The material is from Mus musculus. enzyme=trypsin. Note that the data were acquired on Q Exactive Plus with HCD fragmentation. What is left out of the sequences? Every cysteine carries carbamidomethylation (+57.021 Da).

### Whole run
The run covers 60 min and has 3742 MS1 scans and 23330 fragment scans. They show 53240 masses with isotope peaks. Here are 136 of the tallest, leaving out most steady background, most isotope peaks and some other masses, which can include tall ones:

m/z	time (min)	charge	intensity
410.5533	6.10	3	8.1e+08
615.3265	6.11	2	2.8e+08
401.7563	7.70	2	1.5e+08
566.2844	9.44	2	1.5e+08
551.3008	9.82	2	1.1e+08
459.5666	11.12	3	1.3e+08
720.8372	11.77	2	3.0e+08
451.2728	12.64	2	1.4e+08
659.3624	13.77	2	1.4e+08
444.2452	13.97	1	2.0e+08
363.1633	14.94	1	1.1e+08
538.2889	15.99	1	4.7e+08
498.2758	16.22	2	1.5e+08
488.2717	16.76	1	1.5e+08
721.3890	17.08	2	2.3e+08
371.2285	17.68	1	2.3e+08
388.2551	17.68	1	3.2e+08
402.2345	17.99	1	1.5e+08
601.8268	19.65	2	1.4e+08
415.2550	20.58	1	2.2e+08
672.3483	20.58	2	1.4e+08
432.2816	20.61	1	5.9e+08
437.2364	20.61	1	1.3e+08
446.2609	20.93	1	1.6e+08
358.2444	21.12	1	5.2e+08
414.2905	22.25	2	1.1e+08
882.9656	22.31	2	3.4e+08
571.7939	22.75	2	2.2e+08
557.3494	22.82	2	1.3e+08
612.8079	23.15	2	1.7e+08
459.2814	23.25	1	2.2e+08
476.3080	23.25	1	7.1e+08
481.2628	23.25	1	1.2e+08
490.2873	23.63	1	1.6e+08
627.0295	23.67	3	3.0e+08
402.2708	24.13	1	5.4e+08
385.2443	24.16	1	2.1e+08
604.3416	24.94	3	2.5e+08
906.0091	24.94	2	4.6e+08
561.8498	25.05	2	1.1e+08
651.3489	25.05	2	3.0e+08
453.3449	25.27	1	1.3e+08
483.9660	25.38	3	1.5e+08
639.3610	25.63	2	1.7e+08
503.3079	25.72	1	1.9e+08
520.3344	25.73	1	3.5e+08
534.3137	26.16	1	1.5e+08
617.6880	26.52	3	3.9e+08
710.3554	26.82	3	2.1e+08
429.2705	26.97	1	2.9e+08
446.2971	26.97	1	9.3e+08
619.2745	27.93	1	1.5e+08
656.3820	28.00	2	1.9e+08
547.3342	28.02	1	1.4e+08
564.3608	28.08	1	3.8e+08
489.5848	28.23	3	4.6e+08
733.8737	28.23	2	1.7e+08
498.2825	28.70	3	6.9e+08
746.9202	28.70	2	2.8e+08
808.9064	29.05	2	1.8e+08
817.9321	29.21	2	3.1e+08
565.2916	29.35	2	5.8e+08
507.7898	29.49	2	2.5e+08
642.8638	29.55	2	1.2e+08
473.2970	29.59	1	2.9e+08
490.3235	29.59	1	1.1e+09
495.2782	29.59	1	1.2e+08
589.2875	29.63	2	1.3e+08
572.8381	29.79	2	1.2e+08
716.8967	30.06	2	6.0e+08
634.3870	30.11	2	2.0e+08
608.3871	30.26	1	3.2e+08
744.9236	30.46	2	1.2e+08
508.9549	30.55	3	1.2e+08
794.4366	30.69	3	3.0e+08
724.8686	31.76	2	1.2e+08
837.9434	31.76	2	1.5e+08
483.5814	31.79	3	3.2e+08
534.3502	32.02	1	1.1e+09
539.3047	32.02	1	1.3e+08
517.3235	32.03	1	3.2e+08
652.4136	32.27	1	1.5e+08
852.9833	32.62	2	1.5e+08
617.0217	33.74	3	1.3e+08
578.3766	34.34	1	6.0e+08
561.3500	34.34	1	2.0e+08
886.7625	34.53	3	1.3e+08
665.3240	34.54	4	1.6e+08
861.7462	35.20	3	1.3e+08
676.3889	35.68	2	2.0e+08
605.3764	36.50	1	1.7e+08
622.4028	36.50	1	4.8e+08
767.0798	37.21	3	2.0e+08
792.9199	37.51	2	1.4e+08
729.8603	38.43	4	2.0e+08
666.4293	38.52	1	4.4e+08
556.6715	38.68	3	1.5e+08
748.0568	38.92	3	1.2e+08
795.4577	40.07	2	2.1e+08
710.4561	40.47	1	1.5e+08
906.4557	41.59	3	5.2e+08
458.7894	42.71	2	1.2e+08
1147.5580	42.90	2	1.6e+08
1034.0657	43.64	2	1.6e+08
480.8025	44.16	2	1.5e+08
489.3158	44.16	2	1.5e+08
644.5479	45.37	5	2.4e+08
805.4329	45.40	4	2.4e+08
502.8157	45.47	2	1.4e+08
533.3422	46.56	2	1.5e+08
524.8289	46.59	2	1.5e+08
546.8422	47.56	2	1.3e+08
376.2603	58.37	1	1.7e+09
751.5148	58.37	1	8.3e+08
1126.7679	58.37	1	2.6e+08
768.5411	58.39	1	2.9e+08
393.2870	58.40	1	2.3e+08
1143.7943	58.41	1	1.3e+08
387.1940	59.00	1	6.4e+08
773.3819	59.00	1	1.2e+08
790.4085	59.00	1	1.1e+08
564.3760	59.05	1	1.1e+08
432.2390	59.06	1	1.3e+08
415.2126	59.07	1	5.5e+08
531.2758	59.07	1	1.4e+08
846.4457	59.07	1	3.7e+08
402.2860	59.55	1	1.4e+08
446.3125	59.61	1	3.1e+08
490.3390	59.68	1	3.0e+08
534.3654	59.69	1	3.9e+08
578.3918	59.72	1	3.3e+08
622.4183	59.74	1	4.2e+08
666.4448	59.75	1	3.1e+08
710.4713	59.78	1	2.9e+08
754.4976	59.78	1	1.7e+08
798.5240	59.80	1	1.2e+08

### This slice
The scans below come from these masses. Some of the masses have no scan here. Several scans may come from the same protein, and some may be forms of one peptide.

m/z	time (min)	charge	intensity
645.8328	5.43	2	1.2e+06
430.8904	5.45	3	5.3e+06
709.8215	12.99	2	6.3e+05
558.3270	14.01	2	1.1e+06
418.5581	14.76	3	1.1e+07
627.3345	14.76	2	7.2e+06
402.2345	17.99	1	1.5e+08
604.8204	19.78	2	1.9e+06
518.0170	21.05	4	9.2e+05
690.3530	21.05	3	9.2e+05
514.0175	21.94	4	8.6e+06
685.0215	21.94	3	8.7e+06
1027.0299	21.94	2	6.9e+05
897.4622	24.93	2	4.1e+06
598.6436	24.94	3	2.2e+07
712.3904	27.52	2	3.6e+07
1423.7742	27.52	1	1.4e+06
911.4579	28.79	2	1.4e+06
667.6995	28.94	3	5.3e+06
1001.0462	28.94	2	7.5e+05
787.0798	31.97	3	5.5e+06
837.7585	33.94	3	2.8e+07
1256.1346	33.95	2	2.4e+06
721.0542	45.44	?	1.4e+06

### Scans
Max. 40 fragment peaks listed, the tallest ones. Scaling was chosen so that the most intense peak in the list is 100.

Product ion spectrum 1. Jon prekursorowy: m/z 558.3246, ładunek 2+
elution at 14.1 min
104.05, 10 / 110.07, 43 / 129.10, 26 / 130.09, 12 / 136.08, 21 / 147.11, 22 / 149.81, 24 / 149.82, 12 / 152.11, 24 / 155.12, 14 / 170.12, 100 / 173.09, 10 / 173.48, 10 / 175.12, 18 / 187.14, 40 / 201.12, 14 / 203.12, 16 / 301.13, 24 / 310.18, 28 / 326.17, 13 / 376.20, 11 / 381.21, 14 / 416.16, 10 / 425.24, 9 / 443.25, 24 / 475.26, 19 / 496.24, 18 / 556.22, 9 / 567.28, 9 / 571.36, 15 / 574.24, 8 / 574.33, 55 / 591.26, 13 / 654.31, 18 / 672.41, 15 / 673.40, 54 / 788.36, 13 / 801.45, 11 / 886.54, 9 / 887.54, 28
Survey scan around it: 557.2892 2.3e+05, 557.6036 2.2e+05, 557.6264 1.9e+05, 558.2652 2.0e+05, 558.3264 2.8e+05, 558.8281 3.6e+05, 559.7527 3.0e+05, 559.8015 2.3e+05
Peak assignments:
ion	m/z
y5	574.33
y6	673.40
y7	887.54
b3	443.25
y4	475.26
y1	175.12
a2	201.12
y3	376.20
b3-H2O	425.24
Rank 1: VEK(hib)VVVSNR
Reliability: 90%
Alternative assignments: -
Protein: Heat shock protein HSP 90-alpha (Hsp90aa1, P07901)

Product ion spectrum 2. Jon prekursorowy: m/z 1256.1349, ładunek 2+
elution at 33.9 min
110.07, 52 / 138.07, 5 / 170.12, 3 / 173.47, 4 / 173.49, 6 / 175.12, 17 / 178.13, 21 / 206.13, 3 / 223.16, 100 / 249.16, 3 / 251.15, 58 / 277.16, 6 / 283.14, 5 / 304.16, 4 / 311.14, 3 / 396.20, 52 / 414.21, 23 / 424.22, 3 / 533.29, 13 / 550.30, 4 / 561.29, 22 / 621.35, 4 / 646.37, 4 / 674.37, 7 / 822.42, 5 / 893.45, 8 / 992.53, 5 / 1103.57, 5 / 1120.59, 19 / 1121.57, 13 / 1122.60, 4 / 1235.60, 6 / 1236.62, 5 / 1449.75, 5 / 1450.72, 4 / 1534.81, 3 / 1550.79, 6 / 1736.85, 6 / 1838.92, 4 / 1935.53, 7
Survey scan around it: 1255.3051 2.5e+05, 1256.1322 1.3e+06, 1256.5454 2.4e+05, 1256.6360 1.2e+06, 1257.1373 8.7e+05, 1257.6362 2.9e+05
Peak assignments:
ion	m/z
a2	223.16
b2	251.15
b3-H2O	396.20
imm H	110.07
b3	414.21
b4	561.29
y10	1120.59
y1	175.12
a4	533.29
y8	893.45
b5	674.37
y13	1550.79
y15	1736.85
IY internal	277.16
y11	1235.60
y10-NH3	1103.57
y7	822.42
y12	1449.75
y9	992.53
YF-CO internal	283.14
y4	550.30
y5	621.35
y2	304.16
a5	646.37
YF internal	311.14
Rank 1: HIYFITGETK(hib)DQVANSAFVER
Reliability: 90%
Alternative assignments: -
Protein: Heat shock protein HSP 90-alpha (Hsp90aa1, P07901)

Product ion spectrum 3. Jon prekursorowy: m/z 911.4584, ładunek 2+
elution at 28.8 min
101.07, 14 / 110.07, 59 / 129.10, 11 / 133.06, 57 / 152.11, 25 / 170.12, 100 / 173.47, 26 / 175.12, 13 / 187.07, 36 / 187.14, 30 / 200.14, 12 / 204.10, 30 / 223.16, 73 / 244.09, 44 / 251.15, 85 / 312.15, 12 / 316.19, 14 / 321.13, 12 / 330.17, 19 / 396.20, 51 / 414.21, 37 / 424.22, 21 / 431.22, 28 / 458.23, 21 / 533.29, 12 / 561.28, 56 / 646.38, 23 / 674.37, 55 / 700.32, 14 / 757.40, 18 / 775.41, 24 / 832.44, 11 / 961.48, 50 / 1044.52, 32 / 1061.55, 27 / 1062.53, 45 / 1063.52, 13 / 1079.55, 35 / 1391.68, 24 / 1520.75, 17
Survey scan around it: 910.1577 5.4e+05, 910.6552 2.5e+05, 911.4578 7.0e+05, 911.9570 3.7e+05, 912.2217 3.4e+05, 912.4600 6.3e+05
Compared with scan 2, this peptide measures about 689.35 Da lighter. Shared peaks include that scan's b2, b3, b4 and b5. Moved by the same mass: scan 2's y8 to 204.10 (y2 here).
Peak assignments:
ion	m/z
b2	251.15
a2	223.16
imm H	110.07
y1	133.06
b4	561.28
b5	674.37
b3-H2O	396.20
b8	961.48
b9	1062.53
DQ internal	244.09
b3	414.21
y2-NH3	187.07
b9-H2O	1044.52
y2	204.10
y7(2+)	431.22
b6	775.41
b11	1391.68
IYF internal	424.22
K(hib)D internal	330.17
b6-H2O	757.40
TK(hib) internal	316.19
imm Q	101.07
a4	533.29
b7	832.44
Rank 1: HIYFITGETK(hib)DQVAN
Reliability: 90%
Alternative assignments: -
Protein: Heat shock protein HSP 90-alpha (Hsp90aa1, P07901)

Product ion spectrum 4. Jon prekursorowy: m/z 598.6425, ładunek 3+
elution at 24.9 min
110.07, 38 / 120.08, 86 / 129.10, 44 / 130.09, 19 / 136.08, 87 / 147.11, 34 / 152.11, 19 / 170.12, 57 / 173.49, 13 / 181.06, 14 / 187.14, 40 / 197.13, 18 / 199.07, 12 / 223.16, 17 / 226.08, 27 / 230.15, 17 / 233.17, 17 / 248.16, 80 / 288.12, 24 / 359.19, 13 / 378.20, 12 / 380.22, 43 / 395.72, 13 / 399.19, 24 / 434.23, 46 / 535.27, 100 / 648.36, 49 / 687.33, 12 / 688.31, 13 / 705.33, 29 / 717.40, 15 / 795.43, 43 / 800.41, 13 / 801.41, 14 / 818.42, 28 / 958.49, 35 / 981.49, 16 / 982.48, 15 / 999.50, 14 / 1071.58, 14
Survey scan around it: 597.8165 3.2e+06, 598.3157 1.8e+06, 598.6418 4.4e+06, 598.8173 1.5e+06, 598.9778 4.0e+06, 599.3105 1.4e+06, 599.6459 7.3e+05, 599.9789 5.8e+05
Peak assignments:
ion	m/z
y5	535.27
imm Y	136.08
imm F	120.08
y2	248.16
y6	648.36
y4	434.23
y1-H2O	129.10
y7	795.43
imm H	110.07
y8	958.49
y1	147.11
b5-H2O	705.33
b6-H2O	818.42
b2-H2O	226.08
TGE internal	288.12
y1-NH3	130.09
y2-H2O	230.15
b7	999.50
y9	1071.58
y3-H2O	359.19
Rank 1: ENQK(hib)HIYFITGETK
Reliability: 85%
Alternative assignments: -
Protein: Heat shock protein HSP 90-alpha (Hsp90aa1, P07901)

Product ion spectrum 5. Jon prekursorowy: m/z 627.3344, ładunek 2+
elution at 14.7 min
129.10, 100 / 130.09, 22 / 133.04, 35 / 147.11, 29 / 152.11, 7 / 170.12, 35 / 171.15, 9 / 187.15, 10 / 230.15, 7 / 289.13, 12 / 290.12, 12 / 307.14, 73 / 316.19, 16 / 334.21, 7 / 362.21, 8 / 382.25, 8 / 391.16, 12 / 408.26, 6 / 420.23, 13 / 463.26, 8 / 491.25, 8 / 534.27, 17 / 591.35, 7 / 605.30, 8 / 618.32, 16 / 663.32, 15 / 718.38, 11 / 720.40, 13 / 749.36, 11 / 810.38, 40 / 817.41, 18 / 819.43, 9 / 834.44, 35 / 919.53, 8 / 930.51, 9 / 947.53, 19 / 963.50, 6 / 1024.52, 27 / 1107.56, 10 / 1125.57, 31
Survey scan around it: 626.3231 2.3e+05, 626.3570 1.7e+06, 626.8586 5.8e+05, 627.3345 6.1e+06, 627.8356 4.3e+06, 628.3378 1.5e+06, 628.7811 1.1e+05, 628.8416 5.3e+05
Peak assignments:
ion	m/z
y1-H2O	129.10
y2	307.14
y6	810.38
b6	834.44
imm C(cam)	133.04
y8	1125.57
y1	147.11
y7	1024.52
y1-NH3	130.09
b7	947.53
b6-NH3	817.41
y4	534.27
TK(hib) internal	316.19
parent-H2O(2+)	618.32
y5	663.32
b5	720.40
y3	420.23
FEN internal	391.16
y2-H2O	289.13
y2-NH3	290.12
b8	1107.56
TK(hib)F internal	463.26
a7	919.53
K(hib)F internal	362.21
K(hib)FE internal	491.25
b4	591.35
K(hib)F-CO internal	334.21
b2	230.15
Rank 1: KTK(hib)FENLCK
Reliability: 90%
Alternative assignments: -
Protein: Heat shock protein HSP 90-alpha (Hsp90aa1, P07901)

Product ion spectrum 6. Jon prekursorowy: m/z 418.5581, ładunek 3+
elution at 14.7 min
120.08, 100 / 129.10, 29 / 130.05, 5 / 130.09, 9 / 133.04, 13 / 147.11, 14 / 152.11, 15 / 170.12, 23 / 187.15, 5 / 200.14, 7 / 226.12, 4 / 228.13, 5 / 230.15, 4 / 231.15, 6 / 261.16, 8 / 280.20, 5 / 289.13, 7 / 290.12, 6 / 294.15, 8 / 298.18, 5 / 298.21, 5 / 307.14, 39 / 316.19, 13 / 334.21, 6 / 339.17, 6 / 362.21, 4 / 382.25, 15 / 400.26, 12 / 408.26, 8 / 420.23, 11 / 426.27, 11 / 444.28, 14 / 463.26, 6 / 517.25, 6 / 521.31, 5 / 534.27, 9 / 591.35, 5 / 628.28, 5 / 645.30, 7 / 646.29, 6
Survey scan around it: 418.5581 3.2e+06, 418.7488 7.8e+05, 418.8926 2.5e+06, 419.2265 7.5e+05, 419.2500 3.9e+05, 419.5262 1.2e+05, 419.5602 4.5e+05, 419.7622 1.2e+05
Peak assignments:
ion	m/z
imm F	120.08
y2	307.14
y1-H2O	129.10
y1	147.11
b3	444.28
imm C(cam)	133.04
TK(hib) internal	316.19
y3	420.23
b3-H2O	426.27
y4	534.27
y1-NH3	130.09
y2-H2O	289.13
NL-CO internal	200.14
y5-H2O	645.30
y2-NH3	290.12
TK(hib)F internal	463.26
y5-NH3	646.29
K(hib)F-CO internal	334.21
y4-NH3	517.25
TK(hib)-H2O internal	298.18
b4	591.35
NL internal	228.13
K(hib)F internal	362.21
b2	230.15
Rank 1: KTK(hib)FENLCK
Reliability: 45%
Alternative assignments: K(hib)TKFENLCK (prob. 45%)
Protein: Heat shock protein HSP 90-alpha (Hsp90aa1, P07901)

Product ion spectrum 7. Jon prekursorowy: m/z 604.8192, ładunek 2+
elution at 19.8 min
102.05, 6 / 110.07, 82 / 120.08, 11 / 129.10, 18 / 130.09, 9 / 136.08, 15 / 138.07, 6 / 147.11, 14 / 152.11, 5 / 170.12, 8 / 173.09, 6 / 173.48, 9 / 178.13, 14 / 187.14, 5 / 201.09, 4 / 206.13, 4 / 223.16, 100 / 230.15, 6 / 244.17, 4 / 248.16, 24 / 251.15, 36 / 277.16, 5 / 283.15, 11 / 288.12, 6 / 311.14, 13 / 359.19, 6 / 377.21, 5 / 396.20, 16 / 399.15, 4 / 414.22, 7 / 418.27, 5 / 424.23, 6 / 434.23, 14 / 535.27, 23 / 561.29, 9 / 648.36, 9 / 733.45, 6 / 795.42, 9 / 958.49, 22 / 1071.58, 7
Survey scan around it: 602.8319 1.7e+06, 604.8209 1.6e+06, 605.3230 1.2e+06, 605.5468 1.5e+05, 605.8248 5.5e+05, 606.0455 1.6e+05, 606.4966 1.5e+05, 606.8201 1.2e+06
Relative to scan 4, this peptide measures about 585.28 Da lighter. The peaks in common include scan 4's y1, y2, y4, y5, y6, y7, y8 and y9. Moved by the same mass: scan 4's b7 to 414.22 (b3 here).
Peak assignments:
ion	m/z
a2	223.16
imm H	110.07
b2	251.15
y2	248.16
y5	535.27
y8	958.49
y1-H2O	129.10
b3-H2O	396.20
imm Y	136.08
y1	147.11
y4	434.23
YF internal	311.14
imm F	120.08
YF-CO internal	283.15
b4	561.29
y1-NH3	130.09
y6	648.36
y7	795.42
y9	1071.58
b3	414.22
y2-H2O	230.15
TGE internal	288.12
imm E	102.05
IYF internal	424.23
y3-H2O	359.19
y3	377.21
IY internal	277.16
Rank 1: HIYFITGETK
Reliability: 99%
Alternative assignments: -
Protein: Heat shock protein HSP 90-alpha (Hsp90aa1, P07901)

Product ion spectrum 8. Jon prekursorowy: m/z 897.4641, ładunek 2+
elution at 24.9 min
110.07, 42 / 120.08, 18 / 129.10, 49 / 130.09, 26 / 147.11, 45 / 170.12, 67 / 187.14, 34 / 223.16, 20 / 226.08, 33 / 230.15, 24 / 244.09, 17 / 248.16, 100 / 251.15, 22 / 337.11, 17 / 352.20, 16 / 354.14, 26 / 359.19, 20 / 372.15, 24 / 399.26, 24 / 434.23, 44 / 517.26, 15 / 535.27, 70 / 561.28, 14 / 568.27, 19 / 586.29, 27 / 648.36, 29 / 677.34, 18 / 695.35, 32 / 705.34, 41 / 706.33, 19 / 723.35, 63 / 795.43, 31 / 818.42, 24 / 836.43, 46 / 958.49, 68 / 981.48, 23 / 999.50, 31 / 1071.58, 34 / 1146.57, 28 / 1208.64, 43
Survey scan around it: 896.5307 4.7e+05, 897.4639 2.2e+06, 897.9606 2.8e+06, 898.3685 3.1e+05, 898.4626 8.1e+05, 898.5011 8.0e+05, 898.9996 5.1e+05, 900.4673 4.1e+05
Same neutral mass as scan 4, in a different charge state and at about the same time. Recurring here: scan 4's y1, y2, y4, y5, y6, y7, y8 and y9.
Peak assignments:
ion	m/z
y2	248.16
y5	535.27
y8	958.49
b5	723.35
y1-H2O	129.10
b6	836.43
y1	147.11
y4	434.23
y10	1208.64
imm H	110.07
b5-H2O	705.34
y9	1071.58
b2-H2O	226.08
a5	695.35
y7	795.43
b7	999.50
y6	648.36
b8	1146.57
b4	586.29
y1-NH3	130.09
b3-H2O	354.14
b3	372.15
b6-H2O	818.42
y2-H2O	230.15
b7-H2O	981.48
HI internal	251.15
HI-CO internal	223.16
y3-H2O	359.19
b4-H2O	568.27
imm F	120.08
b2	244.09
K(hib)H internal	352.20
y5-H2O	517.26
HIYF internal	561.28
Rank 1: ENQK(hib)HIYFITGETK
Reliability: 90%
Alternative assignments: -
Protein: Heat shock protein HSP 90-alpha (Hsp90aa1, P07901)

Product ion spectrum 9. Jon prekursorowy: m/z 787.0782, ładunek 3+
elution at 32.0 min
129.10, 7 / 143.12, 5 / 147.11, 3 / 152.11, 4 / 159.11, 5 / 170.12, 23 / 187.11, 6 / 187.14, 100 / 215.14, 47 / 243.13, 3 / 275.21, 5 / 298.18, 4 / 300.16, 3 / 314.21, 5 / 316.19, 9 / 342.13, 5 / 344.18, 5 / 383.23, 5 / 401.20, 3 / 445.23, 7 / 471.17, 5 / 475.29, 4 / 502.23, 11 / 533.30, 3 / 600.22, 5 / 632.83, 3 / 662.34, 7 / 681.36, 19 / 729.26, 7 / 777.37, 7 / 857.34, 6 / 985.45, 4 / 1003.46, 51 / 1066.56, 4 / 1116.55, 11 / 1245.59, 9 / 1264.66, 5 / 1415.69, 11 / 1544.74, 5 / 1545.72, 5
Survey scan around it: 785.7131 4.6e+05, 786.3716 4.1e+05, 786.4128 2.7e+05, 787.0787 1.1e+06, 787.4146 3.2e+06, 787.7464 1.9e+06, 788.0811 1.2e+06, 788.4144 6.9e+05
Peak assignments:
ion	m/z
a2	187.14
y8	1003.46
b2	215.14
y9	1116.55
y12	1415.69
y8(2+)	502.23
TK(hib) internal	316.19
y10	1245.59
PEDEEE internal	729.26
y1-H2O	129.10
y5	662.34
TK(hib)E internal	445.23
y6	777.37
y2	275.21
b3	314.21
b4-H2O	383.23
PEDEE internal	600.22
PED internal	342.13
y13	1544.74
PEDE internal	471.17
K(hib)E internal	344.18
TK(hib)-H2O internal	298.18
y8-H2O	985.45
EGL internal	300.16
LE internal	243.13
y1	147.11
y4	533.30
Rank 1: TLVSVTK(hib)EGLELPEDEEEKK
Reliability: 90%
Alternative assignments: -
Protein: Heat shock protein HSP 90-alpha (Hsp90aa1, P07901)

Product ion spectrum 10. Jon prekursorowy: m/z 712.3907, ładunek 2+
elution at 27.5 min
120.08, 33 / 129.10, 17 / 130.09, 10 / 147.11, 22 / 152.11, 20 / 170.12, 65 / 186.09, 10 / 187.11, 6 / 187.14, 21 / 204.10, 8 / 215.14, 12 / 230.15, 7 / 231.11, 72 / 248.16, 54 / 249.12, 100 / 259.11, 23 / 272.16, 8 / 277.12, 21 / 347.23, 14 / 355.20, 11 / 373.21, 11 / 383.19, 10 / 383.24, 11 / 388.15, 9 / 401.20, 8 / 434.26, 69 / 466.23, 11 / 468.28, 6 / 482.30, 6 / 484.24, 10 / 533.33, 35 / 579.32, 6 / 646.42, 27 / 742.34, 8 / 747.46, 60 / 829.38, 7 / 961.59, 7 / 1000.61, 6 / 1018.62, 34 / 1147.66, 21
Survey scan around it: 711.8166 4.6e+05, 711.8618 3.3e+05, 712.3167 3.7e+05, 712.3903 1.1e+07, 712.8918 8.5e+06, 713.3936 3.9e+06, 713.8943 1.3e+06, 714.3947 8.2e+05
Peak assignments:
ion	m/z
a2	249.12
y4	434.26
y7	747.46
y2	248.16
y5	533.33
y9	1018.62
imm F	120.08
y6	646.42
b2-H2O	259.11
y1	147.11
b2	277.12
y10	1147.66
TL-CO internal	187.14
y1-H2O	129.10
y3	347.23
TL internal	215.14
GK(hib)T-H2O internal	355.20
GK(hib)T internal	373.21
y1-NH3	130.09
b3-H2O	388.15
GK(hib) internal	272.16
y2-H2O	230.15
y8	961.59
y9-H2O	1000.61
VS internal	187.11
Rank 1: EFEGK(hib)TLVSVTK
Reliability: 90%
Alternative assignments: -
Protein: Heat shock protein HSP 90-alpha (Hsp90aa1, P07901)

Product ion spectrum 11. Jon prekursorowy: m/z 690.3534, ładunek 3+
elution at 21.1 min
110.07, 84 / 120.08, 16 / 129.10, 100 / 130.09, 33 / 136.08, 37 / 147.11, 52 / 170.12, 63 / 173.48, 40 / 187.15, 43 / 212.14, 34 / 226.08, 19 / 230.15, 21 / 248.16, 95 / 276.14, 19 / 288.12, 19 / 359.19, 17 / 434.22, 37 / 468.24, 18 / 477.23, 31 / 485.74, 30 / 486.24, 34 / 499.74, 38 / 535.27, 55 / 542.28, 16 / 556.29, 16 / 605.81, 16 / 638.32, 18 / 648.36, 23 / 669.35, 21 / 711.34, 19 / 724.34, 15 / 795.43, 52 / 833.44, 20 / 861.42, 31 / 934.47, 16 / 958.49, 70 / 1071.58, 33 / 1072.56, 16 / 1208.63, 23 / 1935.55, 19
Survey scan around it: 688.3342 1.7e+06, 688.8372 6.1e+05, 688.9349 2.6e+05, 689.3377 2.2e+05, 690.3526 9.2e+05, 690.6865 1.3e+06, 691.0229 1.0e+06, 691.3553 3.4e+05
Relative to scan 8, the neutral mass is about 275.12 Da heavier. The peaks in common include that scan's y2, y4, y5, y6, y7, y8, y9 and y10. Moved by the same mass: scan 8's b4 to 861.42 (b6 here).
Peak assignments:
ion	m/z
y1-H2O	129.10
y2	248.16
imm H	110.07
y8	958.49
y5	535.27
y7	795.43
y1	147.11
b7(2+)	499.74
imm Y	136.08
y4	434.22
b2-CH4SO	212.14
y9	1071.58
y1-NH3	130.09
b6	861.42
y10	1208.63
y6	648.36
y2-H2O	230.15
b2	276.14
TGE internal	288.12
b10(2+)	711.34
y3-H2O	359.19
imm F	120.08
b7-CH4SO	934.47
b8(2+)	556.29
Rank 1: M(ox)KENQK(hib)HIYFITGETK
Reliability: 85%
Alternative assignments: -
Protein: Heat shock protein HSP 90-alpha (Hsp90aa1, P07901)

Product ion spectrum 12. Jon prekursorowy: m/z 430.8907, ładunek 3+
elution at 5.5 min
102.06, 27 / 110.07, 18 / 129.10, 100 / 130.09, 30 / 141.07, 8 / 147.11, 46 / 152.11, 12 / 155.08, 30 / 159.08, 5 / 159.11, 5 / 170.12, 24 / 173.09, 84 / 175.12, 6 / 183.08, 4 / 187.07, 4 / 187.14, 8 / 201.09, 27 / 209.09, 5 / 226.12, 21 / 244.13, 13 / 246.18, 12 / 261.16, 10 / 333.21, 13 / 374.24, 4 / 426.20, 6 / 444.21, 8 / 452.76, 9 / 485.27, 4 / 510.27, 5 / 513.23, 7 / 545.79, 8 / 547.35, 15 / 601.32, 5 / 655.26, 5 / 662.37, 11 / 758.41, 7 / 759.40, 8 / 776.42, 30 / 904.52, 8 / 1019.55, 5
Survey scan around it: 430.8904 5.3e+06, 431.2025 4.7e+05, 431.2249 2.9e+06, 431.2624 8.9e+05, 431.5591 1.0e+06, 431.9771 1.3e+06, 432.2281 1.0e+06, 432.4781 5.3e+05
Peak assignments:
ion	m/z
y1-H2O	129.10
a2	173.09
y1	147.11
y6	776.42
y1-NH3	130.09
imm E	102.06
b2	201.09
y4	547.35
y3	333.21
a3	244.13
y2	246.18
y5	662.37
y7(2+)	452.76
NDK(hib) internal	444.21
y7	904.52
y9(2+)	545.79
y6-H2O	758.41
y8(2+)	510.27
AD-CO internal	159.08
y8	1019.55
b2-H2O	183.08
AD internal	187.07
Rank 1: AEADKNDK(hib)SVK
Reliability: 90%
Alternative assignments: -
Protein: Heat shock protein HSP 90-alpha (Hsp90aa1, P07901)

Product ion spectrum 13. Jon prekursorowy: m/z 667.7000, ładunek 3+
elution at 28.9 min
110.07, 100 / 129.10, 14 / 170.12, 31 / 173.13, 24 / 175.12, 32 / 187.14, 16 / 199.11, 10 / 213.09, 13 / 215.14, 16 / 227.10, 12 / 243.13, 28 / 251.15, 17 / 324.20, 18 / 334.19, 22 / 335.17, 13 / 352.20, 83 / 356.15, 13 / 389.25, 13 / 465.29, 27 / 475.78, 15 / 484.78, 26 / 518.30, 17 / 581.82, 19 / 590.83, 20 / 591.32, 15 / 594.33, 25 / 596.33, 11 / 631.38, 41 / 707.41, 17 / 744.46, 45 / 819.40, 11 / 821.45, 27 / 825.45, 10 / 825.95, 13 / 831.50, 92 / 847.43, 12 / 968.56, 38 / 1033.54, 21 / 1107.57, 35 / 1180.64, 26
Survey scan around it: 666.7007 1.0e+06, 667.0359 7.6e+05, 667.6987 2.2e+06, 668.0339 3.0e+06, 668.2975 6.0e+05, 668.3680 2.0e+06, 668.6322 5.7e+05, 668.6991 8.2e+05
Peak assignments:
ion	m/z
imm H	110.07
y7	831.50
b2	352.20
y6	744.46
y5	631.38
y8	968.56
y1	175.12
LE internal	243.13
b6	821.45
b3	465.29
y10	1180.64
y8(2+)	484.78
b4	594.33
b2-H2O	334.19
b8	1033.54
y10(2+)	590.83
y10-H2O(2+)	581.82
a2	324.20
y4	518.30
HL internal	251.15
b5	707.41
a1	187.14
TL internal	215.14
y8-H2O(2+)	475.78
y14(2+) M+1	825.95
PD internal	213.09
y3	389.25
b2-NH3	335.17
y15(3+)	596.33
y14(2+)	825.45
Rank 1: K(hib)HLEINPDHSIIETLR
Reliability: 90%
Alternative assignments: -
Protein: Heat shock protein HSP 90-alpha (Hsp90aa1, P07901)

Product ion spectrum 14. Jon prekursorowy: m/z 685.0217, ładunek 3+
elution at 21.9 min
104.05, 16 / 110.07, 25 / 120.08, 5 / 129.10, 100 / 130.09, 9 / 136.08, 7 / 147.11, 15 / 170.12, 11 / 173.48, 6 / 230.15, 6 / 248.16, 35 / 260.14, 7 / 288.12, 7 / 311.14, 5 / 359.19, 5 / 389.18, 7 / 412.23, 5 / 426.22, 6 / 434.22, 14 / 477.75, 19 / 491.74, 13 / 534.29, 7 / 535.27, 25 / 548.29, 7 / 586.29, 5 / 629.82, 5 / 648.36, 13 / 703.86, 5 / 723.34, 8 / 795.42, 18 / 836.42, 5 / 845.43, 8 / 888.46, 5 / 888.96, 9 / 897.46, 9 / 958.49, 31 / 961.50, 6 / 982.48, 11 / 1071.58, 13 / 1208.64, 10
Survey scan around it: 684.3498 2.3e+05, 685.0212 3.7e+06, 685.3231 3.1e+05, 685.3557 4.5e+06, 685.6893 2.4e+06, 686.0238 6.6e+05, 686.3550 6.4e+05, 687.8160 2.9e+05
Relative to scan 11, this peptide measures about 16.00 Da lighter. Shared peaks include scan 11's y2, y4, y5, y6, y7, y8, y9 and y10. Shifted by that mass, divided by the ion's charge: scan 11's b2 to 260.14, b6 to 845.43, b7(2+) to 491.74, b8(2+) to 548.29.
Peak assignments:
ion	m/z
y1-H2O	129.10
y2	248.16
y8	958.49
imm H	110.07
y5	535.27
y7	795.42
imm M	104.05
y1	147.11
y4	434.22
b7(2+)	491.74
y6	648.36
y9	1071.58
b7	982.48
y10	1208.64
y14-NH3(2+)	888.96
y1-NH3	130.09
y14(2+)	897.46
b6	845.43
imm Y	136.08
TGE internal	288.12
b2	260.14
b8(2+)	548.29
y15(2+)	961.50
y2-H2O	230.15
YF internal	311.14
b9(2+)	629.82
ENQK(hib) internal	586.29
y14-H2O(2+)	888.46
y3-H2O	359.19
imm F	120.08
Rank 1: MKENQK(hib)HIYFITGETK
Reliability: 90%
Alternative assignments: -
Protein: Heat shock protein HSP 90-alpha (Hsp90aa1, P07901)

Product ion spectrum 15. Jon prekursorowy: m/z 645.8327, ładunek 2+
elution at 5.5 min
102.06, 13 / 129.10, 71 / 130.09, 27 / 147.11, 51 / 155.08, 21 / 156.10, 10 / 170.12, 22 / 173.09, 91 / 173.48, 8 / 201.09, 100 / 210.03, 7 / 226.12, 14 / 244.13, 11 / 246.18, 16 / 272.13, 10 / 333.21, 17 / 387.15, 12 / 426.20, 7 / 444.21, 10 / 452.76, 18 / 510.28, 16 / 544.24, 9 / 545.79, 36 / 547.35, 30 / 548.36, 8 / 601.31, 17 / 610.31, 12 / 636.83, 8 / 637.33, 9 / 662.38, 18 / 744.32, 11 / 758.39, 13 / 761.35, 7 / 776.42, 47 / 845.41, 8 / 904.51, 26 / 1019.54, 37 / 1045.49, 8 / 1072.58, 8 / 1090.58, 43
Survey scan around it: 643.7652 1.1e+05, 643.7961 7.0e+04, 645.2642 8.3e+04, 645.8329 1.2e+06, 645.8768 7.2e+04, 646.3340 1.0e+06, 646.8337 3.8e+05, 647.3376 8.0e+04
The same neutral mass as scan 12, at another charge and at about the same time. Recurring here: that scan's y4, y5, y6, y7, y7(2+), y8, y8(2+) and y9(2+).
Peak assignments:
ion	m/z
b2	201.09
a2	173.09
y1-H2O	129.10
y1	147.11
y6	776.42
y9	1090.58
y8	1019.54
y9(2+)	545.79
y4	547.35
y1-NH3	130.09
y7	904.51
y7(2+)	452.76
y5	662.38
y10-H2O(2+)	601.31
y3	333.21
y2	246.18
y8(2+)	510.28
imm E	102.06
b4	387.15
y10(2+)	610.31
b7	744.32
a3	244.13
NDK(hib) internal	444.21
b3	272.13
parent-H2O(2+) M+1	637.33
parent-H2O(2+)	636.83
b9	1045.49
Rank 1: AEADKNDK(hib)SVK
Reliability: 90%
Alternative assignments: -
Protein: Heat shock protein HSP 90-alpha (Hsp90aa1, P07901)

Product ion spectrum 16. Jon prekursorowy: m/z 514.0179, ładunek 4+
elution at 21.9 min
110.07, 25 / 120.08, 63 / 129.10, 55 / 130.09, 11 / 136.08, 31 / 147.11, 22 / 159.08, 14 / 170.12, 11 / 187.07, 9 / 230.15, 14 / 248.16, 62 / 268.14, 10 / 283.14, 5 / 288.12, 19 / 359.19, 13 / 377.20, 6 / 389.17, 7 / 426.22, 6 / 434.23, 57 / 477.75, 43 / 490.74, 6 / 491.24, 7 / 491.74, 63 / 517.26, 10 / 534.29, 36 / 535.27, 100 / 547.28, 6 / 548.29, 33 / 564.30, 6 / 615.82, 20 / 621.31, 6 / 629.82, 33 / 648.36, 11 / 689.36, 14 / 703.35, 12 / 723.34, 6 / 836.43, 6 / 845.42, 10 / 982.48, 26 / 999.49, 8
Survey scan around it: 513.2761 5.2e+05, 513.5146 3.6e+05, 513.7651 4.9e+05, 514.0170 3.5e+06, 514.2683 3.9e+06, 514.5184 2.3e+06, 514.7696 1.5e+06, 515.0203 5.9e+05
Same neutral mass as scan 14, in a different charge state and at about the same time. Recurring here: that scan's b7(2+), b8(2+), b9(2+), y1, y2, y4, y5 and y6.
Peak assignments:
ion	m/z
y5	535.27
b7(2+)	491.74
imm F	120.08
y2	248.16
y4	434.23
y1-H2O	129.10
b8(2+)	548.29
b9(2+)	629.82
imm Y	136.08
b7	982.48
imm H	110.07
y1	147.11
TGE internal	288.12
y2-H2O	230.15
TG internal	159.08
y3-H2O	359.19
b10(2+)	703.35
y6	648.36
y1-NH3	130.09
b6	845.42
y5-H2O	517.26
y5(2+)	268.14
GE internal	187.07
TGET internal	389.17
y3	377.20
b9-NH3(2+)	621.31
Rank 1: MKENQK(hib)HIYFITGETK
Reliability: 80%
Alternative assignments: MK(hib)ENQKHIYFITGETK (prob. 10%)
Protein: Heat shock protein HSP 90-alpha (Hsp90aa1, P07901)

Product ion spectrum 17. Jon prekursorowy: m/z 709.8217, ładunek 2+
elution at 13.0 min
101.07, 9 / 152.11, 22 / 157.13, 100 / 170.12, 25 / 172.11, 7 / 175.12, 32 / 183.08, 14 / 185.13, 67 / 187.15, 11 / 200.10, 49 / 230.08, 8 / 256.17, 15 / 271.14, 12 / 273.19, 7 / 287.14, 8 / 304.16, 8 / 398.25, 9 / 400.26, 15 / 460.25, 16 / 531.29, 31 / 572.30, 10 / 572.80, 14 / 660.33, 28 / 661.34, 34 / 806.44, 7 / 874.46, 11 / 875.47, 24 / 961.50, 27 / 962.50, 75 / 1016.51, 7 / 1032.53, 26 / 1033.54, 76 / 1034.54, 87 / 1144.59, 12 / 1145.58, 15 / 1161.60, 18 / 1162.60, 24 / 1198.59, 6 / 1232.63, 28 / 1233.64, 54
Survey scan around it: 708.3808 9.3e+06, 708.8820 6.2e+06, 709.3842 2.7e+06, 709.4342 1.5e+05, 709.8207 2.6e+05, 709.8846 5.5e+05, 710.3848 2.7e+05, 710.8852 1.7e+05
Peak assignments: no ion series assigned
Rank 1: no peptide assigned

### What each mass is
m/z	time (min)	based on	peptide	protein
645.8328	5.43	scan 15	AEADKNDK(hib)SVK	Hsp90aa1
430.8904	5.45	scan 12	AEADKNDK(hib)SVK	Hsp90aa1
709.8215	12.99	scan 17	unknown	-
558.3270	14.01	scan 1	VEK(hib)VVVSNR	Hsp90aa1
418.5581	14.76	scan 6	KTK(hib)FENLCK (site uncertain)	Hsp90aa1
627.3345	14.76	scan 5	KTK(hib)FENLCK	Hsp90aa1
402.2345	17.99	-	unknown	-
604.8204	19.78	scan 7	HIYFITGETK	Hsp90aa1
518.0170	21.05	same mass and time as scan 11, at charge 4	M(ox)KENQK(hib)HIYFITGETK	Hsp90aa1
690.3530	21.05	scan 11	M(ox)KENQK(hib)HIYFITGETK	Hsp90aa1
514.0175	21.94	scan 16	MKENQK(hib)HIYFITGETK (site uncertain)	Hsp90aa1
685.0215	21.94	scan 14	MKENQK(hib)HIYFITGETK	Hsp90aa1
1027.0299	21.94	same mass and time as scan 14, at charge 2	MKENQK(hib)HIYFITGETK	Hsp90aa1
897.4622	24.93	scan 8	ENQK(hib)HIYFITGETK	Hsp90aa1
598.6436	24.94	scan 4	ENQK(hib)HIYFITGETK	Hsp90aa1
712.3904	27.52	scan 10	EFEGK(hib)TLVSVTK	Hsp90aa1
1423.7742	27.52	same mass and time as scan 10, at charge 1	EFEGK(hib)TLVSVTK	Hsp90aa1
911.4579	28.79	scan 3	HIYFITGETK(hib)DQVAN	Hsp90aa1
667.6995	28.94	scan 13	K(hib)HLEINPDHSIIETLR	Hsp90aa1
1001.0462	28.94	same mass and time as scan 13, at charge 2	K(hib)HLEINPDHSIIETLR	Hsp90aa1
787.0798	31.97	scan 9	TLVSVTK(hib)EGLELPEDEEEKK	Hsp90aa1
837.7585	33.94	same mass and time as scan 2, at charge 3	HIYFITGETK(hib)DQVANSAFVER	Hsp90aa1
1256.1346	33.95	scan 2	HIYFITGETK(hib)DQVANSAFVER	Hsp90aa1
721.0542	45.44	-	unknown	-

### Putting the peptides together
- Scans 1, 2, 3, 4, 5, 6, 7, 8, 9, 10, 11, 12, 13, 14, 15 and 16: 11 peptides of Heat shock protein HSP 90-alpha (Hsp90aa1, P07901). These scans cover residues 485-511, 536-560, 566-574, 584-592, 633-648 and 651-661 of its 733 residues.